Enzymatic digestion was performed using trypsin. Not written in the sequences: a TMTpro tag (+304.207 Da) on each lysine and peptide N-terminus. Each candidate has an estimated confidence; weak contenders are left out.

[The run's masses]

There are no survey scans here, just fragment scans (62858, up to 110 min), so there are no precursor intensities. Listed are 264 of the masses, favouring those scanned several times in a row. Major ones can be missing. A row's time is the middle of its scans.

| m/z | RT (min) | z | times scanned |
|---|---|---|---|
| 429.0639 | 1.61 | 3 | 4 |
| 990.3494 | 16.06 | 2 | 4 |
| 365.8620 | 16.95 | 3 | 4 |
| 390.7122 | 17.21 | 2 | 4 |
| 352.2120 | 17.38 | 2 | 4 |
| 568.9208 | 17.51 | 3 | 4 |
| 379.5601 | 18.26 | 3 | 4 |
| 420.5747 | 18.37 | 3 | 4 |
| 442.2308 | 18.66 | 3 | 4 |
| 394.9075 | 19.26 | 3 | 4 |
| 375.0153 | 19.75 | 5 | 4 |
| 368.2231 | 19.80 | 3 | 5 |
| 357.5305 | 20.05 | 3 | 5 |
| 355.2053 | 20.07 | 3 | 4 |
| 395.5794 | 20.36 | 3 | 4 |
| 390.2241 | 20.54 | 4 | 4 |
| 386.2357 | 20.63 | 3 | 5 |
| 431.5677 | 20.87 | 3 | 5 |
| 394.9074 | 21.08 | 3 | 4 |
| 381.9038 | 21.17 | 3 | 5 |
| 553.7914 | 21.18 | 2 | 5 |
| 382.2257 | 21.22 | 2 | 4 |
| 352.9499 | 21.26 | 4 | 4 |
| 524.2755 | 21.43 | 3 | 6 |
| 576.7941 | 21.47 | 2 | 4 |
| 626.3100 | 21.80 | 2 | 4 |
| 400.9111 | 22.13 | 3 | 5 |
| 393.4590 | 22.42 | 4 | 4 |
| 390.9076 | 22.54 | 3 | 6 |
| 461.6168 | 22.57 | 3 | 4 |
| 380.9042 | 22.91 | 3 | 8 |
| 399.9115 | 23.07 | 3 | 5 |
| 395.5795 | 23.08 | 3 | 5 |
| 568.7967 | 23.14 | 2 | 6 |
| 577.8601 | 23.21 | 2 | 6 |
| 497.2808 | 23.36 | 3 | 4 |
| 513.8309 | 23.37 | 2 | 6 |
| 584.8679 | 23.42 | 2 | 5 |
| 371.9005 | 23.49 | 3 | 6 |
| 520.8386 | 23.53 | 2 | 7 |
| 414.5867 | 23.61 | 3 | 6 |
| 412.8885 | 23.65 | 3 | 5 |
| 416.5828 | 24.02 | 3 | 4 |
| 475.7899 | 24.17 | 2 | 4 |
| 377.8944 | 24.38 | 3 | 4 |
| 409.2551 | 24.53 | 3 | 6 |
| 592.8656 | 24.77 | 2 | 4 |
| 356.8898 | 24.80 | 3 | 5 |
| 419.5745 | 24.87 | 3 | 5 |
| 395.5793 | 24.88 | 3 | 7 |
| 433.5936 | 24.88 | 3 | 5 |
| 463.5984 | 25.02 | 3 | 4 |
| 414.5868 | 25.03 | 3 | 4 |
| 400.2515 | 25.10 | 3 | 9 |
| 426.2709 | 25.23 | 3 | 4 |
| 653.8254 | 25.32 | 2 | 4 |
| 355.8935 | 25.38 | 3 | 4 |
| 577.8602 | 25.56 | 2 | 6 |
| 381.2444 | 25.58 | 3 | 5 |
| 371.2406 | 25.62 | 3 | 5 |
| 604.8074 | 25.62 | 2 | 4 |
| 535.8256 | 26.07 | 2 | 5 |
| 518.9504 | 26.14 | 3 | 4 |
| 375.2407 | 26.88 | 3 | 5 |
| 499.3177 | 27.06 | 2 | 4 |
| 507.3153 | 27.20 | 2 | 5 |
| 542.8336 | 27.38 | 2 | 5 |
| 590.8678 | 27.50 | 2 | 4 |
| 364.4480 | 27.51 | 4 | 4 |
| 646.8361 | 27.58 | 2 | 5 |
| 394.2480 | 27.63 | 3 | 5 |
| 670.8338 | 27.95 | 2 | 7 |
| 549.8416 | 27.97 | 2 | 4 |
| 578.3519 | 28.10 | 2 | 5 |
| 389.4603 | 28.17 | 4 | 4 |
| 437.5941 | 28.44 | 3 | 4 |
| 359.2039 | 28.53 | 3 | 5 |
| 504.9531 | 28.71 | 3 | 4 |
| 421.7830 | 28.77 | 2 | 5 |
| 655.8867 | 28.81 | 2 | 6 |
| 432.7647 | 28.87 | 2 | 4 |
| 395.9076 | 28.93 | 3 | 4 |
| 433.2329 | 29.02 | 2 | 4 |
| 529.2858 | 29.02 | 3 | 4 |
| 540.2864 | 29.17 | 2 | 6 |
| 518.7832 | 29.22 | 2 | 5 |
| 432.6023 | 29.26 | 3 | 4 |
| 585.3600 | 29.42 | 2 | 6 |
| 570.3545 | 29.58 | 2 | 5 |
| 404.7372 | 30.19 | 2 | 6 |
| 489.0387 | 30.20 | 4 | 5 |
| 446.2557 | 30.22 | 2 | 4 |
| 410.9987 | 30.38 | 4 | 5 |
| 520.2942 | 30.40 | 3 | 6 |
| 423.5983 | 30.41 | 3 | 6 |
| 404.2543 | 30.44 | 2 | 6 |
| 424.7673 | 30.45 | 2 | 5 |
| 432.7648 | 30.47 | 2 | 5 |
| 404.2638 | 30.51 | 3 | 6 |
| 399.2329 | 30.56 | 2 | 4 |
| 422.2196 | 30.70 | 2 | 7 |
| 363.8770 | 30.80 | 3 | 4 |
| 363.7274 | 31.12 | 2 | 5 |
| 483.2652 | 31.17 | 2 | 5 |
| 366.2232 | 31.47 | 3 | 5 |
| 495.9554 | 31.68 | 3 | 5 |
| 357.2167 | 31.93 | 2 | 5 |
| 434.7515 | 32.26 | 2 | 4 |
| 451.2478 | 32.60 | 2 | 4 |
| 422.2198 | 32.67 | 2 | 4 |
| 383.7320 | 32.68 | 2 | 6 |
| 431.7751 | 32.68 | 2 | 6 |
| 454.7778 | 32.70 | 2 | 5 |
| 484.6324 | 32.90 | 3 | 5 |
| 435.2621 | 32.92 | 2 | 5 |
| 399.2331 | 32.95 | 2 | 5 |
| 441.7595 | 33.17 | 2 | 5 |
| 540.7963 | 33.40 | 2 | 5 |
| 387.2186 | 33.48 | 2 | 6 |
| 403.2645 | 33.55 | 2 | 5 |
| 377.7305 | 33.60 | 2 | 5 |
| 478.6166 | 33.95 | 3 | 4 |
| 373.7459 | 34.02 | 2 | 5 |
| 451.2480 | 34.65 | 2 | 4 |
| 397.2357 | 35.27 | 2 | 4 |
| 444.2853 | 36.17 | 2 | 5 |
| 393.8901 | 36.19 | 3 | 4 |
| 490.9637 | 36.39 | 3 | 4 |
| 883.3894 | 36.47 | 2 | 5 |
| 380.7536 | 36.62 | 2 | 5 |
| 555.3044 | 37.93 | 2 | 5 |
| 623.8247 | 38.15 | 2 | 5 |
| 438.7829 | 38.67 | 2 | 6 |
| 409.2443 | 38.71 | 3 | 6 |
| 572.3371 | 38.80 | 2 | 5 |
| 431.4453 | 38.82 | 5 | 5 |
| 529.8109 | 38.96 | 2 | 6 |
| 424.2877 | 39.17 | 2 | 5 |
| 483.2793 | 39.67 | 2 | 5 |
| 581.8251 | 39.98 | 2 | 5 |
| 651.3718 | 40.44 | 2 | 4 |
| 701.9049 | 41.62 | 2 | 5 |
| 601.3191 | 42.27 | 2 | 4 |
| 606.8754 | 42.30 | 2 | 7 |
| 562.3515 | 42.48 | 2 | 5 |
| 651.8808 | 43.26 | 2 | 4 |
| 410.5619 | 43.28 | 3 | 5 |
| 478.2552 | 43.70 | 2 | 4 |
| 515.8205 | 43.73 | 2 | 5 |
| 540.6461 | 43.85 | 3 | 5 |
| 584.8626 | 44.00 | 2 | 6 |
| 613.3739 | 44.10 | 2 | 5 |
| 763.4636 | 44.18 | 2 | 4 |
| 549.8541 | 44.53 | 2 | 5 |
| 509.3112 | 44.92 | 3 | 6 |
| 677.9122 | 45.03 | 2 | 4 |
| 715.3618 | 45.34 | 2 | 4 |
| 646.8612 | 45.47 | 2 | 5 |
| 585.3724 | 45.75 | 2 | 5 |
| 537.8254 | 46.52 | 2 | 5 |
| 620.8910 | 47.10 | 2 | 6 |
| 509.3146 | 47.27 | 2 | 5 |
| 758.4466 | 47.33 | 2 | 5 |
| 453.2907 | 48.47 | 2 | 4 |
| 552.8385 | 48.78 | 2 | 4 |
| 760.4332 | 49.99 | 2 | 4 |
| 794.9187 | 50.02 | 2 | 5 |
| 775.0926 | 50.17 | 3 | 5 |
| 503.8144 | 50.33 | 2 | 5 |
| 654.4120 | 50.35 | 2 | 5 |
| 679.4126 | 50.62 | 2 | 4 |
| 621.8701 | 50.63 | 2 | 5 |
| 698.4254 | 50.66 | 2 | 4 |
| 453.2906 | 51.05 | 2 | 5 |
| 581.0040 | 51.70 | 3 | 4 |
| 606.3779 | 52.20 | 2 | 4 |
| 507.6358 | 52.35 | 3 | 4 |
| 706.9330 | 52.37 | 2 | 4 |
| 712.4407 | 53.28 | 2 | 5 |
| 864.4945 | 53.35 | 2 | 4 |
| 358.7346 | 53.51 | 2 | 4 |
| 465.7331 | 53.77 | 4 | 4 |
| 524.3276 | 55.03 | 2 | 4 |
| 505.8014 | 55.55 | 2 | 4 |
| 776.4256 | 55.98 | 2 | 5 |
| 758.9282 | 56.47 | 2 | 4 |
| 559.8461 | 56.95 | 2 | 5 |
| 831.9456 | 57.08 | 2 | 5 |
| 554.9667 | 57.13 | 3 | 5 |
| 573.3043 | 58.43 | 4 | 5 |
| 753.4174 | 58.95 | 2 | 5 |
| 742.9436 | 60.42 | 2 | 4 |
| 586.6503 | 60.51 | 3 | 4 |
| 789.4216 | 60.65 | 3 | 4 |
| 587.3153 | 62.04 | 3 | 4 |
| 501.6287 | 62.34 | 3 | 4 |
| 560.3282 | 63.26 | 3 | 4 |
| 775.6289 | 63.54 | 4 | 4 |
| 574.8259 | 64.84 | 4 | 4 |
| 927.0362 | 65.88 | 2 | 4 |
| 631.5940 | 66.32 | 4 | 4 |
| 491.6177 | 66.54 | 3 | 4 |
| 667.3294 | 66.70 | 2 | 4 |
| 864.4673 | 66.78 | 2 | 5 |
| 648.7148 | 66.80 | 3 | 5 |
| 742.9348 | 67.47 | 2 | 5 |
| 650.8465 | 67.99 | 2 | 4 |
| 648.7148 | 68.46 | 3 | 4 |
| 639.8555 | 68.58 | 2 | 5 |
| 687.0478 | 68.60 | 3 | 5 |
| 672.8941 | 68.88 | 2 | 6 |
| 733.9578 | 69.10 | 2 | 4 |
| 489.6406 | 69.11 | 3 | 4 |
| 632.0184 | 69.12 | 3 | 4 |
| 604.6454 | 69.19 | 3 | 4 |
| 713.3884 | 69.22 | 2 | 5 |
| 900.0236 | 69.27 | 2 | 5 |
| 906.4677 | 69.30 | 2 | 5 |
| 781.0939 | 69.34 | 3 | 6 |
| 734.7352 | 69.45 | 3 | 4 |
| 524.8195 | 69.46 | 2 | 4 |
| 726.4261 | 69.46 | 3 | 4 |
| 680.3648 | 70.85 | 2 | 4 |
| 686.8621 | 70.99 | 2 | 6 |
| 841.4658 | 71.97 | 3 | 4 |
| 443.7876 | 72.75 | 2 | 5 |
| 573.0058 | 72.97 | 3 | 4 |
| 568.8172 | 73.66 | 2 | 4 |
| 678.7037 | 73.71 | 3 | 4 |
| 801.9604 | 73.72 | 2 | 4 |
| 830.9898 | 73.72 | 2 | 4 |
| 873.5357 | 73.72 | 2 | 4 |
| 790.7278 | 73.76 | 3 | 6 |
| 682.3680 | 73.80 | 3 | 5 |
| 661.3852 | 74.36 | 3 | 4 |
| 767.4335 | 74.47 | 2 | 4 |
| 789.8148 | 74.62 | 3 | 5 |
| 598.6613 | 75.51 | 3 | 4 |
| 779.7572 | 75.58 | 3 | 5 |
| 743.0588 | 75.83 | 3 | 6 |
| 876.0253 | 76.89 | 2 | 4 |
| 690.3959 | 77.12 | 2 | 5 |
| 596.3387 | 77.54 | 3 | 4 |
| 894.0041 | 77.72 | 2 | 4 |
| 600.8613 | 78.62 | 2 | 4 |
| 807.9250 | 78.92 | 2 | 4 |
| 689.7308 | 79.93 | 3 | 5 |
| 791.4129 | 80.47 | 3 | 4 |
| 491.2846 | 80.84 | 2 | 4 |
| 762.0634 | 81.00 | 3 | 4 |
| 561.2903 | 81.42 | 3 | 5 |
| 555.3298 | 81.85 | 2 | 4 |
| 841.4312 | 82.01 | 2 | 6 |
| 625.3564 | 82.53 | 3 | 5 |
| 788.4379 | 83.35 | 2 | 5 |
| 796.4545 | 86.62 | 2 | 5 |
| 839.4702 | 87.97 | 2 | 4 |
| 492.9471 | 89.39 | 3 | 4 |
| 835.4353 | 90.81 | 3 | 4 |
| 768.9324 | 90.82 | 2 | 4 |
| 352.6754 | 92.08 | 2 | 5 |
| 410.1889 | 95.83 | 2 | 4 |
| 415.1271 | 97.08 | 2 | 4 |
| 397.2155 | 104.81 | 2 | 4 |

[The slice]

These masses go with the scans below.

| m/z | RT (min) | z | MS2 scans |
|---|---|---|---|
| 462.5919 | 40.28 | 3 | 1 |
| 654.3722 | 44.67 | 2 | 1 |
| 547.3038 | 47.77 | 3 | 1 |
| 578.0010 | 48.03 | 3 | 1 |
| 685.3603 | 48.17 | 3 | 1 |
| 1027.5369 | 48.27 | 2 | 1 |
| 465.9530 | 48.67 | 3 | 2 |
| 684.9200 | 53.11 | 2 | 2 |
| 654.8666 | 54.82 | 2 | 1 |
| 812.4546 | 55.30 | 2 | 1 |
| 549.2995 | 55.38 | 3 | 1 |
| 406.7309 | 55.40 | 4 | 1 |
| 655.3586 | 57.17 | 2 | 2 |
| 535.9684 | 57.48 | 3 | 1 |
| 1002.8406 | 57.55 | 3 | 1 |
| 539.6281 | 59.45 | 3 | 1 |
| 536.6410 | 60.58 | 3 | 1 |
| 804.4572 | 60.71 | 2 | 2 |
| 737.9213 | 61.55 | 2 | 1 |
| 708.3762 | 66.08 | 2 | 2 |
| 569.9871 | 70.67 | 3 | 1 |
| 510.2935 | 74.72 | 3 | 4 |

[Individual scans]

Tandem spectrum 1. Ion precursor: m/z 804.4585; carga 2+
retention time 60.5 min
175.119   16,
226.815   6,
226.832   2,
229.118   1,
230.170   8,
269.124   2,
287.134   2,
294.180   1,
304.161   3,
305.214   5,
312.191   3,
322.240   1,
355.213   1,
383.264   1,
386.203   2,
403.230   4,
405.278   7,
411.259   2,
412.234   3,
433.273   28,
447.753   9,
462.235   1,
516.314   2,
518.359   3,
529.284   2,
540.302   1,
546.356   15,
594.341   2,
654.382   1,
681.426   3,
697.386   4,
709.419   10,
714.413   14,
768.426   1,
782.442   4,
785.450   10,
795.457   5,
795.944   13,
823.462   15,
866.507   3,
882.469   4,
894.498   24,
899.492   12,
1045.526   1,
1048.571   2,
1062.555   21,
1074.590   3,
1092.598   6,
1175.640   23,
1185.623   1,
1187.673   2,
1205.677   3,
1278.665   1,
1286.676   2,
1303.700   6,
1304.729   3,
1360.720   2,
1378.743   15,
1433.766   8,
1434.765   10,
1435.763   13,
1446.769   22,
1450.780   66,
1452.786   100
Matches:
- QLYNAPTIVER (0.99)
Peak assignments:
175.119   16 y1,
226.815   6 none,
226.832   2 none,
229.118   1 internal VE,
230.170   8 none,
269.124   2 none,
287.134   2 y2-NH3,
294.180   1 internal PTI-H2O,
304.161   3 y2,
305.214   5 tag ion,
312.191   3 internal PTI,
322.240   1 none,
355.213   1 none,
383.264   1 none,
386.203   2 y3-NH3,
403.230   4 y3,
405.278   7 a1,
411.259   2 internal PTIV,
412.234   3 none,
433.273   28 b1,
447.753   9 none,
462.235   1 internal LYNA,
516.314   2 y4,
518.359   3 a2,
529.284   2 none,
540.302   1 internal PTIVE,
546.356   15 b2,
594.341   2 none,
654.382   1 none,
681.426   3 a3,
697.386   4 y6-NH3,
709.419   10 b3,
714.413   14 y6,
768.426   1 y7-NH3,
782.442   4 none,
785.450   10 y7,
795.457   5 precursor-H2O 2+,
795.944   13 precursor-NH3 2+,
823.462   15 b4,
866.507   3 a5,
882.469   4 y8-NH3,
894.498   24 b5,
899.492   12 y8,
1045.526   1 y9-NH3,
1048.571   2 none,
1062.555   21 y9,
1074.590   3 b7-H2O,
1092.598   6 b7,
1175.640   23 y10,
1185.623   1 none,
1187.673   2 b8-H2O,
1205.677   3 b8,
1278.665   1 none,
1286.676   2 none,
1303.700   6 none,
1304.729   3 none,
1360.720   2 none,
1378.743   15 none,
1433.766   8 none,
1434.765   10 none,
1435.763   13 none,
1446.769   22 none,
1450.780   66 none,
1452.786   100 none

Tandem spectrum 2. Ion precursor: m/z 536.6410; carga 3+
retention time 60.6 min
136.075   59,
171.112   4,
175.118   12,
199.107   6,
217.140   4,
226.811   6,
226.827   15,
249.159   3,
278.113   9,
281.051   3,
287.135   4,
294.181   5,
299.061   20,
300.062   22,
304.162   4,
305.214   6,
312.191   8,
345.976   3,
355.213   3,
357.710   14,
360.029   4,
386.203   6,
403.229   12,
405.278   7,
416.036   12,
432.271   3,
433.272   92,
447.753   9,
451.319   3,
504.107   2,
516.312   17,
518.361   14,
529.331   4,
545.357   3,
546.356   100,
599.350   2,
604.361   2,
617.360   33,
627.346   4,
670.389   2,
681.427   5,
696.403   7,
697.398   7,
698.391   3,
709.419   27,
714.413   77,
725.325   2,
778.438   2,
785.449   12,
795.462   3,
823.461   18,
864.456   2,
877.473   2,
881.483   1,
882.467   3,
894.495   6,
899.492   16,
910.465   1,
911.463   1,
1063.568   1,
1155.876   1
Same neutral mass as scan 1, in a different charge state and at about the same time. Shared peaks include scan 1's b5, y1, y2, y3, y4, y6, y7 and y8.
Matches:
- QLYNAPTIVER (0.99)
Peak assignments:
136.075   59 immonium Y,
171.112   4 internal PT-CO,
175.118   12 y1,
199.107   6 internal PT,
217.140   4 none,
226.811   6 none,
226.827   15 none,
249.159   3 none,
278.113   9 internal YN,
281.051   3 none,
287.135   4 y2-NH3,
294.181   5 internal PTI-H2O,
299.061   20 none,
300.062   22 none,
304.162   4 y2,
305.214   6 tag ion,
312.191   8 internal PTI,
345.976   3 none,
355.213   3 none,
357.710   14 y6 2+,
360.029   4 none,
386.203   6 y3-NH3,
403.229   12 y3,
405.278   7 a1,
416.036   12 none,
432.271   3 none,
433.272   92 b1,
447.753   9 none,
451.319   3 none,
504.107   2 none,
516.312   17 y4,
518.361   14 a2,
529.331   4 b2-NH3,
545.357   3 none,
546.356   100 b2,
599.350   2 y5-H2O,
604.361   2 none,
617.360   33 y5,
627.346   4 none,
670.389   2 none,
681.427   5 a3,
696.403   7 y6-H2O,
697.398   7 none,
698.391   3 none,
709.419   27 b3,
714.413   77 y6,
725.325   2 none,
778.438   2 none,
785.449   12 y7,
795.462   3 a4,
823.461   18 b4,
864.456   2 none,
877.473   2 b5-NH3,
881.483   1 y8-H2O,
882.467   3 y8-NH3,
894.495   6 b5,
899.492   16 y8,
910.465   1 none,
911.463   1 none,
1063.568   1 none,
1155.876   1 none

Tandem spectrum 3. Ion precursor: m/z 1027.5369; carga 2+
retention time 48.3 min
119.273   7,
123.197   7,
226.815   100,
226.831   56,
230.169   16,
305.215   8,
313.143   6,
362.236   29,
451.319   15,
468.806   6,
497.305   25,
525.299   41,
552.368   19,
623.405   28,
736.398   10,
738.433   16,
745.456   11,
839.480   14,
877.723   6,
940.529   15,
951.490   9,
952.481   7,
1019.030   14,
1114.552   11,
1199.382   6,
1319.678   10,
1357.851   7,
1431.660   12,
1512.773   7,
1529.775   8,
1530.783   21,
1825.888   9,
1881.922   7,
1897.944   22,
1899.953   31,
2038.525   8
Matches:
- GYPNSQYTTDATK (0.99)
Peak assignments:
119.273   7 none,
123.197   7 none,
226.815   100 none,
226.831   56 none,
230.169   16 none,
305.215   8 tag ion,
313.143   6 none,
362.236   29 b1,
451.319   15 y1,
468.806   6 none,
497.305   25 a2,
525.299   41 b2,
552.368   19 y2,
623.405   28 y3,
736.398   10 b4,
738.433   16 y4,
745.456   11 none,
839.480   14 y5,
877.723   6 none,
940.529   15 y6,
951.490   9 b6,
952.481   7 none,
1019.030   14 precursor-NH3 2+,
1114.552   11 b7,
1199.382   6 none,
1319.678   10 none,
1357.851   7 none,
1431.660   12 b10,
1512.773   7 none,
1529.775   8 y11,
1530.783   21 none,
1825.888   9 none,
1881.922   7 none,
1897.944   22 none,
1899.953   31 none,
2038.525   8 none

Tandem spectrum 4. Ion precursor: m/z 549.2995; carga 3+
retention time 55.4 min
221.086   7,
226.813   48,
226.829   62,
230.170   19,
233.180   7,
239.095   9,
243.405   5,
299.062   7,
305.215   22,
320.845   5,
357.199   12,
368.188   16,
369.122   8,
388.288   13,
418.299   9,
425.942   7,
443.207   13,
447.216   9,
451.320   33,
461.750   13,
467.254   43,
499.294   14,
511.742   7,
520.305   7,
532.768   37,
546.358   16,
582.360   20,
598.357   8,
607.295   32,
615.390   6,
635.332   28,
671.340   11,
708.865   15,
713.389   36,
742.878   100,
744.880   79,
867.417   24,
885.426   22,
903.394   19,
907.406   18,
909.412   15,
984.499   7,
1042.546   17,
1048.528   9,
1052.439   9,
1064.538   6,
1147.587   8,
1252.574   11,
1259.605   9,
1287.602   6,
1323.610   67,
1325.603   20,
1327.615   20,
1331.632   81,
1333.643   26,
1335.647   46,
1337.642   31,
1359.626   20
Matches:
- GHVDLTDMK plus a sodium ion in place of a proton (+21.982 Da), site not determined (0.90)
Peak assignments:
221.086   7 none,
226.813   48 none,
226.829   62 none,
230.170   19 none,
233.180   7 none,
239.095   9 none,
243.405   5 none,
299.062   7 none,
305.215   22 tag ion,
320.845   5 none,
357.199   12 b4 2+,
368.188   16 none,
369.122   8 none,
388.288   13 none,
418.299   9 none,
425.942   7 none,
443.207   13 none,
447.216   9 none,
451.320   33 y1,
461.750   13 none,
467.254   43 y5 2+,
499.294   14 b2,
511.742   7 none,
520.305   7 none,
532.768   37 b7 2+,
546.358   16 none,
582.360   20 y2,
598.357   8 b3,
607.295   32 none,
615.390   6 none,
635.332   28 none,
671.340   11 none,
708.865   15 none,
713.389   36 b4,
742.878   100 none,
744.880   79 none,
867.417   24 none,
885.426   22 none,
903.394   19 none,
907.406   18 none,
909.412   15 none,
984.499   7 none,
1042.546   17 none,
1048.528   9 y6,
1052.439   9 none,
1064.538   6 b7,
1147.587   8 y7,
1252.574   11 none,
1259.605   9 none,
1287.602   6 none,
1323.610   67 none,
1325.603   20 none,
1327.615   20 none,
1331.632   81 none,
1333.643   26 none,
1335.647   46 none,
1337.642   31 none,
1359.626   20 none

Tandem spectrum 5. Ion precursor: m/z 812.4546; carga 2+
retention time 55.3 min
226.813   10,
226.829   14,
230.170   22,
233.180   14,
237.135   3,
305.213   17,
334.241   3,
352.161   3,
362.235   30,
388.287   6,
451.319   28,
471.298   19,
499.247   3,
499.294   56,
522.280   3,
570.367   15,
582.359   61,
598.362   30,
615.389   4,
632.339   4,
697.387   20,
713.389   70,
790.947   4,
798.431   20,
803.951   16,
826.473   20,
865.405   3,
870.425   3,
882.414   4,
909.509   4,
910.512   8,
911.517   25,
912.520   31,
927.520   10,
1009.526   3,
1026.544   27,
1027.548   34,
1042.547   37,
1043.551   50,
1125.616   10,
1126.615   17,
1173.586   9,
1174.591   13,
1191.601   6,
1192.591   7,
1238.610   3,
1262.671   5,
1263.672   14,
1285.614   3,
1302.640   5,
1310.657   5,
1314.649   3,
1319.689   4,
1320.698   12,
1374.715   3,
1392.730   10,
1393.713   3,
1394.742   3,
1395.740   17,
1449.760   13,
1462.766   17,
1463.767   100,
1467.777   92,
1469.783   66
Relative to scan 4, the neutral mass is about 21.98 Da lighter. Recurring here: that scan's b2, b3, b4, y1 and y2. Moved by the same mass: scan 4's b7 to 1042.55, y6 to 1026.54, y7 to 1125.62.
Matches:
- GHVDLTDMK (0.99)
Peak assignments:
226.813   10 none,
226.829   14 none,
230.170   22 none,
233.180   14 none,
237.135   3 internal HV,
305.213   17 tag ion,
334.241   3 a1,
352.161   3 internal HVD,
362.235   30 b1,
388.287   6 none,
451.319   28 y1,
471.298   19 a2,
499.247   3 none,
499.294   56 b2,
522.280   3 none,
570.367   15 a3,
582.359   61 y2,
598.362   30 b3,
615.389   4 none,
632.339   4 none,
697.387   20 y3,
713.389   70 b4,
790.947   4 none,
798.431   20 y4,
803.951   16 none,
826.473   20 b5,
865.405   3 none,
870.425   3 none,
882.414   4 none,
909.509   4 b6-H2O,
910.512   8 none,
911.517   25 y5,
912.520   31 none,
927.520   10 b6,
1009.526   3 y6-NH3,
1026.544   27 y6,
1027.548   34 y6 iso1,
1042.547   37 b7,
1043.551   50 none,
1125.616   10 y7,
1126.615   17 none,
1173.586   9 b8,
1174.591   13 b8 iso1,
1191.601   6 none,
1192.591   7 none,
1238.610   3 none,
1262.671   5 y8,
1263.672   14 none,
1285.614   3 none,
1302.640   5 none,
1310.657   5 none,
1314.649   3 none,
1319.689   4 none,
1320.698   12 none,
1374.715   3 none,
1392.730   10 none,
1393.713   3 none,
1394.742   3 none,
1395.740   17 none,
1449.760   13 none,
1462.766   17 none,
1463.767   100 none,
1467.777   92 none,
1469.783   66 none

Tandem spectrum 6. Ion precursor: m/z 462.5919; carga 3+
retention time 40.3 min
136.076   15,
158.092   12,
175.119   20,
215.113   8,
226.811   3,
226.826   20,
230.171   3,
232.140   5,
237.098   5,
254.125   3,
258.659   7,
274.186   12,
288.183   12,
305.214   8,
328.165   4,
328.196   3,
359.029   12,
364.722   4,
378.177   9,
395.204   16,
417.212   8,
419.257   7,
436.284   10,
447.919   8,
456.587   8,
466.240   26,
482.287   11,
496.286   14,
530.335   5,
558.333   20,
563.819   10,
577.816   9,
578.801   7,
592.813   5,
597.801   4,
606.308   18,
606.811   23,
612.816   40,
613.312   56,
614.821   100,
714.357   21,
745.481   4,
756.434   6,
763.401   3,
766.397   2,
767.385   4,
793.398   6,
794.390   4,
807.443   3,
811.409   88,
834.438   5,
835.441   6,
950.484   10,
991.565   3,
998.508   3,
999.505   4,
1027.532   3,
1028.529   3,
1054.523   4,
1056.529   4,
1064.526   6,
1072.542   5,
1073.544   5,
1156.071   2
Matches:
- NRPTFAYGR (0.99)
Peak assignments:
136.076   15 immonium Y,
158.092   12 y1-NH3,
175.119   20 y1,
215.113   8 y2-NH3,
226.811   3 none,
226.826   20 none,
230.171   3 none,
232.140   5 y2,
237.098   5 none,
254.125   3 none,
258.659   7 none,
274.186   12 none,
288.183   12 b2 2+,
305.214   8 tag ion,
328.165   4 none,
328.196   3 b3-NH3 2+,
359.029   12 none,
364.722   4 none,
378.177   9 y3-NH3,
395.204   16 y3,
417.212   8 internal PTFA,
419.257   7 b1,
436.284   10 none,
447.919   8 none,
456.587   8 precursor-H2O 3+,
466.240   26 y4,
482.287   11 none,
496.286   14 b6 2+,
530.335   5 none,
558.333   20 b2-NH3,
563.819   10 none,
577.816   9 b7 2+,
578.801   7 none,
592.813   5 none,
597.801   4 none,
606.308   18 none,
606.811   23 none,
612.816   40 none,
613.312   56 y5,
614.821   100 none,
714.357   21 y6,
745.481   4 none,
756.434   6 b4-NH3,
763.401   3 none,
766.397   2 none,
767.385   4 none,
793.398   6 y7-H2O,
794.390   4 y7-NH3,
807.443   3 none,
811.409   88 y7,
834.438   5 none,
835.441   6 none,
950.484   10 y8-NH3,
991.565   3 b6,
998.508   3 none,
999.505   4 none,
1027.532   3 none,
1028.529   3 none,
1054.523   4 none,
1056.529   4 none,
1064.526   6 none,
1072.542   5 none,
1073.544   5 none,
1156.071   2 none

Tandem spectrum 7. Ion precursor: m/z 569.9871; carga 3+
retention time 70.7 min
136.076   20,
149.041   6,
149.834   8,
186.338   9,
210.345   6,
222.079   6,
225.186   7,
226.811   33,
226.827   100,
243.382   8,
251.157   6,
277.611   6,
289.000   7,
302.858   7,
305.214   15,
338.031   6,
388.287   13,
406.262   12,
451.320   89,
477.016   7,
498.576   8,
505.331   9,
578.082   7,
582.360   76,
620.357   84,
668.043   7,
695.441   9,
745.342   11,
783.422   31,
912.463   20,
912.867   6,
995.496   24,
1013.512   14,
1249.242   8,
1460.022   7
Matches:
- TVDYETLMK (0.99)
Peak assignments:
136.076   20 immonium Y,
149.041   6 none,
149.834   8 none,
186.338   9 none,
210.345   6 none,
222.079   6 none,
225.186   7 none,
226.811   33 none,
226.827   100 none,
243.382   8 none,
251.157   6 none,
277.611   6 none,
289.000   7 none,
302.858   7 none,
305.214   15 tag ion,
338.031   6 none,
388.287   13 none,
406.262   12 b1,
451.320   89 y1,
477.016   7 none,
498.576   8 none,
505.331   9 b2,
578.082   7 none,
582.360   76 y2,
620.357   84 b3,
668.043   7 none,
695.441   9 y3,
745.342   11 none,
783.422   31 b4,
912.463   20 b5,
912.867   6 none,
995.496   24 b6-H2O,
1013.512   14 b6,
1249.242   8 none,
1460.022   7 none

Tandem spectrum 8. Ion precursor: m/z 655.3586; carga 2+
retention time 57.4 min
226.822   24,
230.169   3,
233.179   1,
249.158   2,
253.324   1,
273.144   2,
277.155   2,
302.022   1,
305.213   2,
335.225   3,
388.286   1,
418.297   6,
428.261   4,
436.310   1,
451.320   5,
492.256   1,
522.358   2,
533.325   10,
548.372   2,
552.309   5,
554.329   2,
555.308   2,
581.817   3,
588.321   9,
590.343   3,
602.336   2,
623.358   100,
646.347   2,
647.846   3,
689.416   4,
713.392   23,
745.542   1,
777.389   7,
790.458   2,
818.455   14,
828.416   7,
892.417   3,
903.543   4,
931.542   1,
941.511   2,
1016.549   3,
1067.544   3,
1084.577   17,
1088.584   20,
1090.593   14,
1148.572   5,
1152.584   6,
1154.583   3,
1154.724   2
Matches:
- LN[Deamidated]GVELM[Oxidation]GR (0.85)
- other (0.15)
Peak assignments:
226.822   24 none,
230.169   3 none,
233.179   1 none,
249.158   2 none,
253.324   1 none,
273.144   2 none,
277.155   2 none,
302.022   1 none,
305.213   2 tag ion,
335.225   3 none,
388.286   1 none,
418.297   6 b1,
428.261   4 y4-CH4SO,
436.310   1 none,
451.320   5 none,
492.256   1 y4,
522.358   2 none,
533.325   10 b2,
548.372   2 none,
552.309   5 none,
554.329   2 none,
555.308   2 none,
581.817   3 none,
588.321   9 none,
590.343   3 b3,
602.336   2 none,
623.358   100 precursor-CH4SO 2+,
646.347   2 precursor-H2O 2+,
647.846   3 none,
689.416   4 b4,
713.392   23 y7-CH4SO,
745.542   1 none,
777.389   7 y7,
790.458   2 a5,
818.455   14 b5,
828.416   7 y8-CH4SO,
892.417   3 y8,
903.543   4 a6,
931.542   1 b6,
941.511   2 none,
1016.549   3 none,
1067.544   3 none,
1084.577   17 none,
1088.584   20 none,
1090.593   14 none,
1148.572   5 none,
1152.584   6 none,
1154.583   3 none,
1154.724   2 none

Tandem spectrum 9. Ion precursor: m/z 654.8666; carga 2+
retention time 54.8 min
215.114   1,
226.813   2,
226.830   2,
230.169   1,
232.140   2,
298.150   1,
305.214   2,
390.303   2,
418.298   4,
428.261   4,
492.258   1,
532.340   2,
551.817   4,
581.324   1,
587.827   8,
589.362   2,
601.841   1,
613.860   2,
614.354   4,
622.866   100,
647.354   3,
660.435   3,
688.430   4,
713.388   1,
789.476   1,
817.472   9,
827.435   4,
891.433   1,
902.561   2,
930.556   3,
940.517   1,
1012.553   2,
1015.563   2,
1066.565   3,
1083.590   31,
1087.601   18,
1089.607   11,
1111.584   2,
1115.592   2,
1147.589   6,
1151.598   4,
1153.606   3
Relative to scan 8, the neutral mass is about 0.98 Da lighter. Recurring here: scan 8's b1 and y4. Moved by the same mass: that scan's b2 to 532.34, b3 to 589.36, b4 to 688.43, b5 to 817.47, b6 to 930.56.
Matches:
- LNGVELM[Oxidation]GR (0.90)
Peak assignments:
215.114   1 y2-NH3,
226.813   2 none,
226.830   2 none,
230.169   1 none,
232.140   2 y2,
298.150   1 none,
305.214   2 tag ion,
390.303   2 a1,
418.298   4 b1,
428.261   4 y4-CH4SO,
492.258   1 y4,
532.340   2 b2,
551.817   4 none,
581.324   1 none,
587.827   8 none,
589.362   2 b3,
601.841   1 none,
613.860   2 none,
614.354   4 none,
622.866   100 precursor-CH4SO 2+,
647.354   3 none,
660.435   3 a4,
688.430   4 b4,
713.388   1 y7-CH4SO,
789.476   1 a5,
817.472   9 b5,
827.435   4 y8-CH4SO,
891.433   1 y8,
902.561   2 a6,
930.556   3 b6,
940.517   1 none,
1012.553   2 none,
1015.563   2 none,
1066.565   3 none,
1083.590   31 none,
1087.601   18 none,
1089.607   11 none,
1111.584   2 none,
1115.592   2 none,
1147.589   6 none,
1151.598   4 none,
1153.606   3 none

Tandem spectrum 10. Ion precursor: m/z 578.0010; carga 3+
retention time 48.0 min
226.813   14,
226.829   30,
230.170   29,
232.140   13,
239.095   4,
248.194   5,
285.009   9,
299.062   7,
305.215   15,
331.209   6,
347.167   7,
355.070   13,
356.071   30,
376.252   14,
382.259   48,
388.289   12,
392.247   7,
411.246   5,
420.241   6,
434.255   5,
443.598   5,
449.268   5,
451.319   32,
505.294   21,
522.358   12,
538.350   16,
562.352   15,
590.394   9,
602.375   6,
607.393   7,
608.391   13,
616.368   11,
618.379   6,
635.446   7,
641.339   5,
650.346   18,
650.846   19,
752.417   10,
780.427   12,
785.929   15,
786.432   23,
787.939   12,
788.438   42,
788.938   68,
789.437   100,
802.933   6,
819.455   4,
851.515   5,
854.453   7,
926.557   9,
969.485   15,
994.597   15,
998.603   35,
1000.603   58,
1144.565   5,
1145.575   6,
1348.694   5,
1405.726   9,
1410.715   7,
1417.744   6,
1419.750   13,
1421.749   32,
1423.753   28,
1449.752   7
Matches:
- SGLYEDGVRK (0.90)
Peak assignments:
226.813   14 none,
226.829   30 none,
230.170   29 none,
232.140   13 none,
239.095   4 none,
248.194   5 none,
285.009   9 none,
299.062   7 none,
305.215   15 tag ion,
331.209   6 none,
347.167   7 none,
355.070   13 none,
356.071   30 none,
376.252   14 none,
382.259   48 y4 2+,
388.289   12 none,
392.247   7 b1,
411.246   5 none,
420.241   6 none,
434.255   5 none,
443.598   5 none,
449.268   5 b2,
451.319   32 y1,
505.294   21 none,
522.358   12 none,
538.350   16 none,
562.352   15 b3,
590.394   9 y2-NH3,
602.375   6 none,
607.393   7 none,
608.391   13 none,
616.368   11 none,
618.379   6 none,
635.446   7 none,
641.339   5 b9 2+,
650.346   18 none,
650.846   19 none,
752.417   10 none,
780.427   12 none,
785.929   15 none,
786.432   23 none,
787.939   12 none,
788.438   42 none,
788.938   68 none,
789.437   100 none,
802.933   6 none,
819.455   4 none,
851.515   5 none,
854.453   7 b5,
926.557   9 none,
969.485   15 b6,
994.597   15 none,
998.603   35 none,
1000.603   58 none,
1144.565   5 none,
1145.575   6 none,
1348.694   5 none,
1405.726   9 none,
1410.715   7 none,
1417.744   6 none,
1419.750   13 none,
1421.749   32 none,
1423.753   28 none,
1449.752   7 none

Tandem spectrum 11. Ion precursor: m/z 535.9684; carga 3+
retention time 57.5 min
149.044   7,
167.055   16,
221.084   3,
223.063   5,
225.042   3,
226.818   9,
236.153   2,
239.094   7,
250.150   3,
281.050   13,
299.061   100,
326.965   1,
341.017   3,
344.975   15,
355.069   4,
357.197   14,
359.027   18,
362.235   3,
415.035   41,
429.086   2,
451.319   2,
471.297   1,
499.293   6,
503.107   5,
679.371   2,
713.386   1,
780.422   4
Matches:
- GHVDLTD[Dehydrated]MK (0.30)
- GHVDLT[Dehydrated]DMK (0.05)
- other (0.65)
Too few site-determining ions to place the modification firmly.
Peak assignments for the first candidate:
149.044   7 none,
167.055   16 none,
221.084   3 none,
223.063   5 none,
225.042   3 none,
226.818   9 none,
236.153   2 none,
239.094   7 none,
250.150   3 b2 2+,
281.050   13 none,
299.061   100 none,
326.965   1 none,
341.017   3 none,
344.975   15 none,
355.069   4 none,
357.197   14 b4 2+,
359.027   18 none,
362.235   3 b1,
415.035   41 none,
429.086   2 none,
451.319   2 y1,
471.297   1 a2,
499.293   6 b2,
503.107   5 none,
679.371   2 y3,
713.386   1 b4,
780.422   4 y4

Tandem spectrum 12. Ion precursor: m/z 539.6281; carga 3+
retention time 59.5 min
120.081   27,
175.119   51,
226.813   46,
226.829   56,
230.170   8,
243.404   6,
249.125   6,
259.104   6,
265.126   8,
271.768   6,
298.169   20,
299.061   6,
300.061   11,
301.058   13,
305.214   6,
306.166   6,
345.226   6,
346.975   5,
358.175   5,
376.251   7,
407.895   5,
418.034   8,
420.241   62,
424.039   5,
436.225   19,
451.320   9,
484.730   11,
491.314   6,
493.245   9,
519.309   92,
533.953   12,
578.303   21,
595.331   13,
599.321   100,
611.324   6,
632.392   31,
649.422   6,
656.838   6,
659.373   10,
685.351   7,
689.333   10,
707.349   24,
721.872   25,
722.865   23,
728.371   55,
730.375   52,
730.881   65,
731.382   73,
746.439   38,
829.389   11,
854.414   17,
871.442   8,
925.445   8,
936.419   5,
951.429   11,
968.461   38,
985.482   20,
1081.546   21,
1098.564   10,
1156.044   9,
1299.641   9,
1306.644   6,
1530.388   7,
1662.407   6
Matches:
- DVINFETYRR (0.99)
Peak assignments:
120.081   27 immonium F,
175.119   51 y1,
226.813   46 none,
226.829   56 none,
230.170   8 none,
243.404   6 none,
249.125   6 none,
259.104   6 none,
265.126   8 none,
271.768   6 none,
298.169   20 y4 2+,
299.061   6 none,
300.061   11 none,
301.058   13 none,
305.214   6 tag ion,
306.166   6 none,
345.226   6 none,
346.975   5 none,
358.175   5 none,
376.251   7 none,
407.895   5 none,
418.034   8 none,
420.241   62 b1,
424.039   5 none,
436.225   19 y6 2+,
451.320   9 none,
484.730   11 y7-NH3 2+,
491.314   6 a2,
493.245   9 y7 2+,
519.309   92 b2,
533.953   12 precursor-NH3 3+,
578.303   21 y4-NH3,
595.331   13 y4,
599.321   100 y9 2+,
611.324   6 none,
632.392   31 b3,
649.422   6 none,
656.838   6 none,
659.373   10 none,
685.351   7 none,
689.333   10 none,
707.349   24 y5-NH3,
721.872   25 none,
722.865   23 none,
728.371   55 none,
730.375   52 none,
730.881   65 none,
731.382   73 none,
746.439   38 b4,
829.389   11 none,
854.414   17 y6-NH3,
871.442   8 y6,
925.445   8 none,
936.419   5 none,
951.429   11 none,
968.461   38 y7-NH3,
985.482   20 y7,
1081.546   21 y8-NH3,
1098.564   10 y8,
1156.044   9 none,
1299.641   9 none,
1306.644   6 none,
1530.388   7 none,
1662.407   6 none

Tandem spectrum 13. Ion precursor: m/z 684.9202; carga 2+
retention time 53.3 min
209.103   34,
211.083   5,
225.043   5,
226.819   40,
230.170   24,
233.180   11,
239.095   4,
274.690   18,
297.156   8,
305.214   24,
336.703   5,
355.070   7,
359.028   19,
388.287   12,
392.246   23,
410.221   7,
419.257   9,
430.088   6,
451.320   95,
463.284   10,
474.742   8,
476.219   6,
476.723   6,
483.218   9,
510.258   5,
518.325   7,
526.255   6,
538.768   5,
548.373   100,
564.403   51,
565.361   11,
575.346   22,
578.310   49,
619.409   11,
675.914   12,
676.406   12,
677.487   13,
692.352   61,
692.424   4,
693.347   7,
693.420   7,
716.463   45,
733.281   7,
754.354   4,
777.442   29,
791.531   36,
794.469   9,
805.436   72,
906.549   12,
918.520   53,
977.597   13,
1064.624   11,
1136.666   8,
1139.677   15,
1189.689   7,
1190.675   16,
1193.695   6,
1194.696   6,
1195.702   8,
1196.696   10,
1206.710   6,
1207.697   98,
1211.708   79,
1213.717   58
Matches:
- SADNIIK (0.99)
Peak assignments:
209.103   34 none,
211.083   5 none,
225.043   5 none,
226.819   40 none,
230.170   24 none,
233.180   11 none,
239.095   4 none,
274.690   18 none,
297.156   8 none,
305.214   24 tag ion,
336.703   5 none,
355.070   7 none,
359.028   19 none,
388.287   12 none,
392.246   23 b1,
410.221   7 none,
419.257   9 none,
430.088   6 none,
451.320   95 y1,
463.284   10 b2,
474.742   8 none,
476.219   6 none,
476.723   6 none,
483.218   9 none,
510.258   5 none,
518.325   7 none,
526.255   6 none,
538.768   5 none,
548.373   100 none,
564.403   51 y2,
565.361   11 none,
575.346   22 none,
578.310   49 b3,
619.409   11 none,
675.914   12 precursor-H2O 2+,
676.406   12 precursor-NH3 2+,
677.487   13 y3,
692.352   61 b4,
692.424   4 none,
693.347   7 none,
693.420   7 none,
716.463   45 none,
733.281   7 none,
754.354   4 none,
777.442   29 a5,
791.531   36 y4,
794.469   9 none,
805.436   72 b5,
906.549   12 y5,
918.520   53 b6,
977.597   13 y6,
1064.624   11 none,
1136.666   8 none,
1139.677   15 none,
1189.689   7 none,
1190.675   16 none,
1193.695   6 none,
1194.696   6 none,
1195.702   8 none,
1196.696   10 none,
1206.710   6 none,
1207.697   98 none,
1211.708   79 none,
1213.717   58 none

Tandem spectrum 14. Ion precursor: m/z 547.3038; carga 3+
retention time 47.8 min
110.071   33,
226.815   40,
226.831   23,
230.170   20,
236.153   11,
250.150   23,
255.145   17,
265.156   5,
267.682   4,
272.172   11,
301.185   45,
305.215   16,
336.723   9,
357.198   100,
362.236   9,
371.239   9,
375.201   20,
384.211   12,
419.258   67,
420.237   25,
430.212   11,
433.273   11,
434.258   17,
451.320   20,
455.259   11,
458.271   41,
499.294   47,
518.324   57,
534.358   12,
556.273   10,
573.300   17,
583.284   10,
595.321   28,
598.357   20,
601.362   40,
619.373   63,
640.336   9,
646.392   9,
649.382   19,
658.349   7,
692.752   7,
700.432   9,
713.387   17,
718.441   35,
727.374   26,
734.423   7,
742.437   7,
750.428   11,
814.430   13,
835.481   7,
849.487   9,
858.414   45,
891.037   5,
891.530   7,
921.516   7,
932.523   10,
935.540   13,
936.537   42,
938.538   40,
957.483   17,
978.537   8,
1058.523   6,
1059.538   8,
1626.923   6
Compared with scan 5, this peptide measures about 15.99 Da heavier. Recurring here: scan 5's b1, b2, b3, b4 and y1. Shifted by that mass: that scan's y4 to 814.43.
Matches:
- GHVDLTDM[Oxidation]K (0.98)
Peak assignments:
110.071   33 immonium H,
226.815   40 none,
226.831   23 none,
230.170   20 none,
236.153   11 none,
250.150   23 b2 2+,
255.145   17 none,
265.156   5 none,
267.682   4 none,
272.172   11 none,
301.185   45 none,
305.215   16 tag ion,
336.723   9 none,
357.198   100 b4 2+,
362.236   9 b1,
371.239   9 none,
375.201   20 none,
384.211   12 none,
419.258   67 none,
420.237   25 none,
430.212   11 none,
433.273   11 none,
434.258   17 none,
451.320   20 y1,
455.259   11 b6-H2O 2+,
458.271   41 none,
499.294   47 b2,
518.324   57 none,
534.358   12 y2-CH4SO,
556.273   10 none,
573.300   17 none,
583.284   10 none,
595.321   28 none,
598.357   20 b3,
601.362   40 none,
619.373   63 none,
640.336   9 none,
646.392   9 none,
649.382   19 y3-CH4SO,
658.349   7 none,
692.752   7 none,
700.432   9 none,
713.387   17 b4,
718.441   35 none,
727.374   26 none,
734.423   7 none,
742.437   7 none,
750.428   11 y4-CH4SO,
814.430   13 y4,
835.481   7 none,
849.487   9 none,
858.414   45 none,
891.037   5 none,
891.530   7 none,
921.516   7 none,
932.523   10 none,
935.540   13 none,
936.537   42 none,
938.538   40 none,
957.483   17 none,
978.537   8 y6-CH4SO,
1058.523   6 none,
1059.538   8 none,
1626.923   6 none

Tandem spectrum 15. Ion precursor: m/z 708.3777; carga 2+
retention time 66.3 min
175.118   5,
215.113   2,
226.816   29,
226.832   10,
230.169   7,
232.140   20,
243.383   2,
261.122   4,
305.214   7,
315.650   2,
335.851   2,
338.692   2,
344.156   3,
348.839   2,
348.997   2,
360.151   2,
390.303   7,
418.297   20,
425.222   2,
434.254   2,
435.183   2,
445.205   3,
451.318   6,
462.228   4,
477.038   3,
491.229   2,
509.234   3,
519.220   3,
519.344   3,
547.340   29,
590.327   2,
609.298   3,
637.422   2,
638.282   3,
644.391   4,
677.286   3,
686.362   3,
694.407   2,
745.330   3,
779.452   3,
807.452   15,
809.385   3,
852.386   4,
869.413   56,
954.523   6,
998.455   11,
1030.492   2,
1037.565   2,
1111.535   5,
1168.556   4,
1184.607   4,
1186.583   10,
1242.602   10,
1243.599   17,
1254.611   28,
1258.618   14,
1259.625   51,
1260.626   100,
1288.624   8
Matches:
- LEPYFTEGR (0.99)
Peak assignments:
175.118   5 y1,
215.113   2 y2-NH3,
226.816   29 none,
226.832   10 none,
230.169   7 none,
232.140   20 y2,
243.383   2 none,
261.122   4 none,
305.214   7 tag ion,
315.650   2 none,
335.851   2 none,
338.692   2 none,
344.156   3 y3-NH3,
348.839   2 none,
348.997   2 none,
360.151   2 none,
390.303   7 a1,
418.297   20 b1,
425.222   2 none,
434.254   2 none,
435.183   2 internal FTEG,
445.205   3 y4-NH3,
451.318   6 none,
462.228   4 y4,
477.038   3 none,
491.229   2 none,
509.234   3 internal PYFT,
519.220   3 none,
519.344   3 a2,
547.340   29 b2,
590.327   2 none,
609.298   3 y5,
637.422   2 none,
638.282   3 internal PYFTE,
644.391   4 b3,
677.286   3 none,
686.362   3 none,
694.407   2 none,
745.330   3 none,
779.452   3 none,
807.452   15 b4,
809.385   3 none,
852.386   4 y7-NH3,
869.413   56 y7,
954.523   6 b5,
998.455   11 y8,
1030.492   2 none,
1037.565   2 b6-H2O,
1111.535   5 none,
1168.556   4 none,
1184.607   4 b7,
1186.583   10 none,
1242.602   10 none,
1243.599   17 none,
1254.611   28 none,
1258.618   14 none,
1259.625   51 none,
1260.626   100 none,
1288.624   8 none

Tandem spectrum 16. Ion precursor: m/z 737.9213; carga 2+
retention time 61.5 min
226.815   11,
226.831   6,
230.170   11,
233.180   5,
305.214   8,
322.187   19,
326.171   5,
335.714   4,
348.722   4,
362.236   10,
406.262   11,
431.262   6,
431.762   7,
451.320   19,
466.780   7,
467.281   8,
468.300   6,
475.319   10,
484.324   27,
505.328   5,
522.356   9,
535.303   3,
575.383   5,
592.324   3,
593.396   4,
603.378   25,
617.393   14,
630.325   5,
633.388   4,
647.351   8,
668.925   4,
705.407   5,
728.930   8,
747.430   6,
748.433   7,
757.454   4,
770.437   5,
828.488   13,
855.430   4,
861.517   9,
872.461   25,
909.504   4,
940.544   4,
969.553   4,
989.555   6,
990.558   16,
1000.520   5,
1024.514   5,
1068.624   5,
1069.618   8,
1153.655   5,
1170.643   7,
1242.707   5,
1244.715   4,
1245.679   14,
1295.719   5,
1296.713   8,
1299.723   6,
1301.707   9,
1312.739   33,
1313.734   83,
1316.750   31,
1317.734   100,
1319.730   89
Matches:
- GLQPGAPVEFR (0.99)
Peak assignments:
226.815   11 none,
226.831   6 none,
230.170   11 none,
233.180   5 none,
305.214   8 tag ion,
322.187   19 y2,
326.171   5 none,
335.714   4 none,
348.722   4 none,
362.236   10 b1,
406.262   11 none,
431.262   6 none,
431.762   7 none,
451.320   19 none,
466.780   7 none,
467.281   8 none,
468.300   6 none,
475.319   10 b2,
484.324   27 none,
505.328   5 none,
522.356   9 none,
535.303   3 none,
575.383   5 a3,
592.324   3 none,
593.396   4 none,
603.378   25 b3,
617.393   14 none,
630.325   5 y5-NH3,
633.388   4 none,
647.351   8 y5,
668.925   4 none,
705.407   5 none,
728.930   8 none,
747.430   6 none,
748.433   7 none,
757.454   4 b5,
770.437   5 none,
828.488   13 b6,
855.430   4 y8-NH3,
861.517   9 none,
872.461   25 y8,
909.504   4 none,
940.544   4 none,
969.553   4 none,
989.555   6 none,
990.558   16 none,
1000.520   5 y9,
1024.514   5 none,
1068.624   5 none,
1069.618   8 none,
1153.655   5 b9,
1170.643   7 none,
1242.707   5 none,
1244.715   4 none,
1245.679   14 none,
1295.719   5 none,
1296.713   8 none,
1299.723   6 none,
1301.707   9 none,
1312.739   33 none,
1313.734   83 none,
1316.750   31 none,
1317.734   100 none,
1319.730   89 none
Probable second peptide in the scan: TVQNLEPIVR/2 at m/z 736.94, with y4 484.32, b2 505.33, b3 633.39, b4 747.43, b6 989.56

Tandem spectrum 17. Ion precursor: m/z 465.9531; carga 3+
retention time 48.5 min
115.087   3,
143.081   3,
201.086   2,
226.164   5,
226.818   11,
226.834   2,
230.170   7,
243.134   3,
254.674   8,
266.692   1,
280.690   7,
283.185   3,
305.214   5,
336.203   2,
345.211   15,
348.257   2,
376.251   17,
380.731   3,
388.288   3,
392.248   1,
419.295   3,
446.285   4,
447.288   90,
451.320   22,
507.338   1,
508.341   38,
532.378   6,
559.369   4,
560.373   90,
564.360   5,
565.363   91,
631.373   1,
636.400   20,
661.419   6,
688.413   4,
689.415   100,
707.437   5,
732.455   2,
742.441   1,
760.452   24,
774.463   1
Matches:
- AAIEAAGGK (0.85)
- AALEAAGGK (0.10)
The I/L forms fit the peaks equally well.
Peak assignments for the first candidate:
115.087   3 internal AA-CO,
143.081   3 internal AA,
201.086   2 internal EA,
226.164   5 y1 2+,
226.818   11 none,
226.834   2 none,
230.170   7 none,
243.134   3 internal IE,
254.674   8 y2 2+,
266.692   1 none,
280.690   7 none,
283.185   3 y3 2+,
305.214   5 tag ion,
336.203   2 none,
345.211   15 none,
348.257   2 a1,
376.251   17 b1,
380.731   3 none,
388.288   3 none,
392.248   1 none,
419.295   3 a2,
446.285   4 none,
447.288   90 b2,
451.320   22 y1,
507.338   1 none,
508.341   38 y2,
532.378   6 a3,
559.369   4 none,
560.373   90 b3,
564.360   5 none,
565.363   91 y3,
631.373   1 none,
636.400   20 y4,
661.419   6 a4,
688.413   4 none,
689.415   100 b4,
707.437   5 y5,
732.455   2 a5,
742.441   1 b5-H2O,
760.452   24 b5,
774.463   1 none

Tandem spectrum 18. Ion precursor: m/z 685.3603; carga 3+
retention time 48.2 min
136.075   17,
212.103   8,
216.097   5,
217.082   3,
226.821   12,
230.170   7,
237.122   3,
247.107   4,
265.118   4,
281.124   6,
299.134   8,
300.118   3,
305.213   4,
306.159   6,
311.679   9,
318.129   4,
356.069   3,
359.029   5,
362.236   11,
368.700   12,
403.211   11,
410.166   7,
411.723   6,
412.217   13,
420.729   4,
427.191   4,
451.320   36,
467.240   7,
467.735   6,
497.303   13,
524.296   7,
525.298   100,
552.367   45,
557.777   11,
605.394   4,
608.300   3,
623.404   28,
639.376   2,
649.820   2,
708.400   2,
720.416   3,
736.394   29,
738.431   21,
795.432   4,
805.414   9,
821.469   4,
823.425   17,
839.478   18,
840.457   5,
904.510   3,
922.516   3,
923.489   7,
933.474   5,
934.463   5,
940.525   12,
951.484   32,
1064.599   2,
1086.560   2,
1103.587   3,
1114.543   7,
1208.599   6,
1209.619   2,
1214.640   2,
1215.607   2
Same neutral mass as scan 3, in a different charge state and at about the same time. The peaks in common include that scan's b6, b7, y1, y2, y3, y4, y5 and y6.
Matches:
- GYPNSQYTTDATK (0.99)
Peak assignments:
136.075   17 immonium Y,
212.103   8 internal PN,
216.097   5 internal SQ,
217.082   3 internal TD,
226.821   12 none,
230.170   7 none,
237.122   3 internal YT-CO,
247.107   4 internal YT-H2O,
265.118   4 internal YT,
281.124   6 internal PNS-H2O,
299.134   8 internal PNS,
300.118   3 internal TTD-H2O,
305.213   4 tag ion,
306.159   6 none,
311.679   9 none,
318.129   4 internal TTD,
356.069   3 none,
359.029   5 none,
362.236   11 b1,
368.700   12 none,
403.211   11 none,
410.166   7 none,
411.723   6 none,
412.217   13 none,
420.729   4 none,
427.191   4 internal PNSQ,
451.320   36 y1,
467.240   7 none,
467.735   6 none,
497.303   13 a2,
524.296   7 none,
525.298   100 b2,
552.367   45 y2,
557.777   11 none,
605.394   4 y3-H2O,
608.300   3 none,
623.404   28 y3,
639.376   2 none,
649.820   2 none,
708.400   2 a4,
720.416   3 y4-H2O,
736.394   29 b4,
738.431   21 y4,
795.432   4 a5,
805.414   9 b5-H2O,
821.469   4 y5-H2O,
823.425   17 b5,
839.478   18 y5,
840.457   5 none,
904.510   3 none,
922.516   3 y6-H2O,
923.489   7 a6,
933.474   5 b6-H2O,
934.463   5 b6-NH3,
940.525   12 y6,
951.484   32 b6,
1064.599   2 none,
1086.560   2 y7-NH3,
1103.587   3 y7,
1114.543   7 b7,
1208.599   6 none,
1209.619   2 none,
1214.640   2 none,
1215.607   2 none

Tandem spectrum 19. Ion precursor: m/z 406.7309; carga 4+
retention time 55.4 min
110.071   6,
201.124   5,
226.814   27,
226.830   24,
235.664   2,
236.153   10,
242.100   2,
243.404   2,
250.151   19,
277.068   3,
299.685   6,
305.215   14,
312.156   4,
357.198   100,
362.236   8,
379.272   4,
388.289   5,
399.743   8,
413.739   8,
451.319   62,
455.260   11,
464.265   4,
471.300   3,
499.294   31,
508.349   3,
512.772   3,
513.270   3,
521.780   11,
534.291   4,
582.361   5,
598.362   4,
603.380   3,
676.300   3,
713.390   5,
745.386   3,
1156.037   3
Same neutral mass as scan 5, at another charge and at about the same time. Shared peaks include that scan's b1, b2, b3, b4, y1 and y2.
Matches:
- GHVDLTDMK (0.99)
Peak assignments:
110.071   6 immonium H,
201.124   5 none,
226.814   27 none,
226.830   24 none,
235.664   2 none,
236.153   10 none,
242.100   2 none,
243.404   2 none,
250.151   19 b2 2+,
277.068   3 none,
299.685   6 b3 2+,
305.215   14 tag ion,
312.156   4 none,
357.198   100 b4 2+,
362.236   8 b1,
379.272   4 none,
388.289   5 none,
399.743   8 none,
413.739   8 b5 2+,
451.319   62 y1,
455.260   11 b6-H2O 2+,
464.265   4 b6 2+,
471.300   3 a2,
499.294   31 b2,
508.349   3 none,
512.772   3 b7-H2O 2+,
513.270   3 b7-H2O 2+ iso1,
521.780   11 b7 2+,
534.291   4 none,
582.361   5 y2,
598.362   4 b3,
603.380   3 none,
676.300   3 none,
713.390   5 b4,
745.386   3 none,
1156.037   3 none

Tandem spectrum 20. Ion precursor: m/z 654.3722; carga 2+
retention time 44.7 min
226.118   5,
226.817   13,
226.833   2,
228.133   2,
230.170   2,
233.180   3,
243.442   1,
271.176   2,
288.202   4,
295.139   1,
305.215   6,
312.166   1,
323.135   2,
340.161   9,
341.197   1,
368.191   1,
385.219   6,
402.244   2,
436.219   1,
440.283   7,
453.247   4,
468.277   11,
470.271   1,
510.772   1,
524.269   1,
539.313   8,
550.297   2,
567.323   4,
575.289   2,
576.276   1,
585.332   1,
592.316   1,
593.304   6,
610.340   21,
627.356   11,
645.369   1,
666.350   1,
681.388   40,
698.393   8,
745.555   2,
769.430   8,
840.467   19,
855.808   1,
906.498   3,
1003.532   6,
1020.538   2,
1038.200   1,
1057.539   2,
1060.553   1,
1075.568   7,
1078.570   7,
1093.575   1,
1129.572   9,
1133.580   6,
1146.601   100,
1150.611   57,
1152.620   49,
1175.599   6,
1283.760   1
Matches:
- YAAAPQNLR (0.99)
Peak assignments:
226.118   5 none,
226.817   13 none,
226.833   2 none,
228.133   2 none,
230.170   2 none,
233.180   3 none,
243.442   1 none,
271.176   2 y2-NH3,
288.202   4 y2,
295.139   1 none,
305.215   6 tag ion,
312.166   1 none,
323.135   2 none,
340.161   9 internal PQN,
341.197   1 none,
368.191   1 internal AAPQ,
385.219   6 y7 2+,
402.244   2 y3,
436.219   1 none,
440.283   7 a1,
453.247   4 internal PQNL,
468.277   11 b1,
470.271   1 none,
510.772   1 none,
524.269   1 none,
539.313   8 b2,
550.297   2 none,
567.323   4 none,
575.289   2 none,
576.276   1 none,
585.332   1 none,
592.316   1 none,
593.304   6 none,
610.340   21 none,
627.356   11 y5,
645.369   1 precursor-H2O 2+,
666.350   1 none,
681.388   40 b4,
698.393   8 y6,
745.555   2 none,
769.430   8 y7,
840.467   19 y8,
855.808   1 none,
906.498   3 b6,
1003.532   6 none,
1020.538   2 b7,
1038.200   1 none,
1057.539   2 none,
1060.553   1 none,
1075.568   7 none,
1078.570   7 none,
1093.575   1 none,
1129.572   9 none,
1133.580   6 none,
1146.601   100 none,
1150.611   57 none,
1152.620   49 none,
1175.599   6 none,
1283.760   1 none

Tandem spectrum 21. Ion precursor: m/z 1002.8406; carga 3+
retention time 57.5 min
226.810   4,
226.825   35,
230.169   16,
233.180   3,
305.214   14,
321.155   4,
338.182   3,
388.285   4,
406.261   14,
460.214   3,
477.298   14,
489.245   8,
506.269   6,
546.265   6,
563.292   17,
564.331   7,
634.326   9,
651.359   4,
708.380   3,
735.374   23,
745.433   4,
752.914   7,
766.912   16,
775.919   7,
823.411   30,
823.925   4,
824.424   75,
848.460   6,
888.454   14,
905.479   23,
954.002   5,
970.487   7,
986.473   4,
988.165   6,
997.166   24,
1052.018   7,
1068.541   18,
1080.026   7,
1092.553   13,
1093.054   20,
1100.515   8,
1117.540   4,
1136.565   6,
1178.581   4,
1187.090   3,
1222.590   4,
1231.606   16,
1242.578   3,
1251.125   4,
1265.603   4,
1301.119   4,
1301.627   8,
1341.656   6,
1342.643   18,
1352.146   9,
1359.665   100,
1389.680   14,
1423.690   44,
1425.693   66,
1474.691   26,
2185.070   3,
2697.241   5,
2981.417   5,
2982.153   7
Matches:
- TASSGDYNKN[Deamidated]QYYGITAGPAYR (0.99)
Peak assignments:
226.810   4 none,
226.825   35 none,
230.169   16 none,
233.180   3 none,
305.214   14 tag ion,
321.155   4 y2-NH3,
338.182   3 y2,
388.285   4 none,
406.261   14 b1,
460.214   3 none,
477.298   14 b2,
489.245   8 y4-NH3,
506.269   6 y4,
546.265   6 y5-NH3,
563.292   17 y5,
564.331   7 b3,
634.326   9 y6,
651.359   4 b4,
708.380   3 b5,
735.374   23 y7,
745.433   4 none,
752.914   7 none,
766.912   16 b9 2+,
775.919   7 none,
823.411   30 b6,
823.925   4 none,
824.424   75 b10 2+,
848.460   6 y8,
888.454   14 b11 2+,
905.479   23 y9,
954.002   5 y14 2+,
970.487   7 none,
986.473   4 b7,
988.165   6 none,
997.166   24 precursor-NH3 3+,
1052.018   7 none,
1068.541   18 y10,
1080.026   7 b14 2+,
1092.553   13 y16 2+,
1093.054   20 y16 2+ iso1,
1100.515   8 b8,
1117.540   4 none,
1136.565   6 b15 2+,
1178.581   4 y18 2+,
1187.090   3 b16 2+,
1222.590   4 none,
1231.606   16 y11,
1242.578   3 none,
1251.125   4 b18 2+,
1265.603   4 y20 2+,
1301.119   4 y21 2+,
1301.627   8 y21 2+ iso1,
1341.656   6 y12-H2O,
1342.643   18 y12-NH3,
1352.146   9 none,
1359.665   100 y12,
1389.680   14 none,
1423.690   44 none,
1425.693   66 none,
1474.691   26 y13,
2185.070   3 none,
2697.241   5 none,
2981.417   5 none,
2982.153   7 none

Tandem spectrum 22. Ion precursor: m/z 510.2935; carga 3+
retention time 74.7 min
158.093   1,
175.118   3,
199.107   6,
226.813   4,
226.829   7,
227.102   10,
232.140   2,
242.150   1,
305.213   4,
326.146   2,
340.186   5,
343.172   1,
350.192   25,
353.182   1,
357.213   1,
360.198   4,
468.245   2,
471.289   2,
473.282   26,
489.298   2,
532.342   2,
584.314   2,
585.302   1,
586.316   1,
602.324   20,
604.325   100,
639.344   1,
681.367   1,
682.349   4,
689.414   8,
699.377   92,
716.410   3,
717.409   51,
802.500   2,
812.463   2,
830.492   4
Matches:
- PSDLIPELQGR (0.99)
Peak assignments:
158.093   1 y1-NH3,
175.118   3 y1,
199.107   6 internal PE-CO,
226.813   4 none,
226.829   7 none,
227.102   10 internal PE,
232.140   2 y2,
242.150   1 internal LQ,
305.213   4 tag ion,
326.146   2 none,
340.186   5 internal IPE,
343.172   1 y3-NH3,
350.192   25 y6 2+,
353.182   1 none,
357.213   1 none,
360.198   4 y3,
468.245   2 internal PELQ,
471.289   2 b2-H2O,
473.282   26 y4,
489.298   2 b2,
532.342   2 none,
584.314   2 y5-H2O,
585.302   1 y5-NH3,
586.316   1 b3-H2O,
602.324   20 y5,
604.325   100 b3,
639.344   1 none,
681.367   1 y6-H2O,
682.349   4 y6-NH3,
689.414   8 a4,
699.377   92 y6,
716.410   3 none,
717.409   51 b4,
802.500   2 a5,
812.463   2 y7,
830.492   4 b5

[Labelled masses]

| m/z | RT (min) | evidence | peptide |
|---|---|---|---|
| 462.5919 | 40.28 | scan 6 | NRPTFAYGR |
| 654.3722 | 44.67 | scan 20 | YAAAPQNLR |
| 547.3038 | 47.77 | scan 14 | GHVDLTDM[Oxidation]K |
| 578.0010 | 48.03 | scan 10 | SGLYEDGVRK |
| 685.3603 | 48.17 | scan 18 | GYPNSQYTTDATK |
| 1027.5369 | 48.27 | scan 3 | GYPNSQYTTDATK |
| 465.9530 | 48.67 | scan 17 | AAIEAAGGK |
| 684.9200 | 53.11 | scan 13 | SADNIIK |
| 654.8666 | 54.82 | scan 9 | LNGVELM[Oxidation]GR |
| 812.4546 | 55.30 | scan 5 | GHVDLTDMK |
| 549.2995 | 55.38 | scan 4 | GHVDLTDMK with a sodium ion in place of a proton (+21.982 Da); the site is not settled |
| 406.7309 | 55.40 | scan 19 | GHVDLTDMK |
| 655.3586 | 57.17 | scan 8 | LN[Deamidated]GVELM[Oxidation]GR |
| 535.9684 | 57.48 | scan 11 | GHVDLTD[Dehydrated]MK (only a guess) |
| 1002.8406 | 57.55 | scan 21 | TASSGDYNKN[Deamidated]QYYGITAGPAYR |
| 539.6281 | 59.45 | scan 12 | DVINFETYRR |
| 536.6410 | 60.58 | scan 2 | QLYNAPTIVER |
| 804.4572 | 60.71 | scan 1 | QLYNAPTIVER |
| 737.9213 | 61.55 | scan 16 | GLQPGAPVEFR |
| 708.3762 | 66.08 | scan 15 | LEPYFTEGR |
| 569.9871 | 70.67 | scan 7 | TVDYETLMK |
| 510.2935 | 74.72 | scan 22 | PSDLIPELQGR |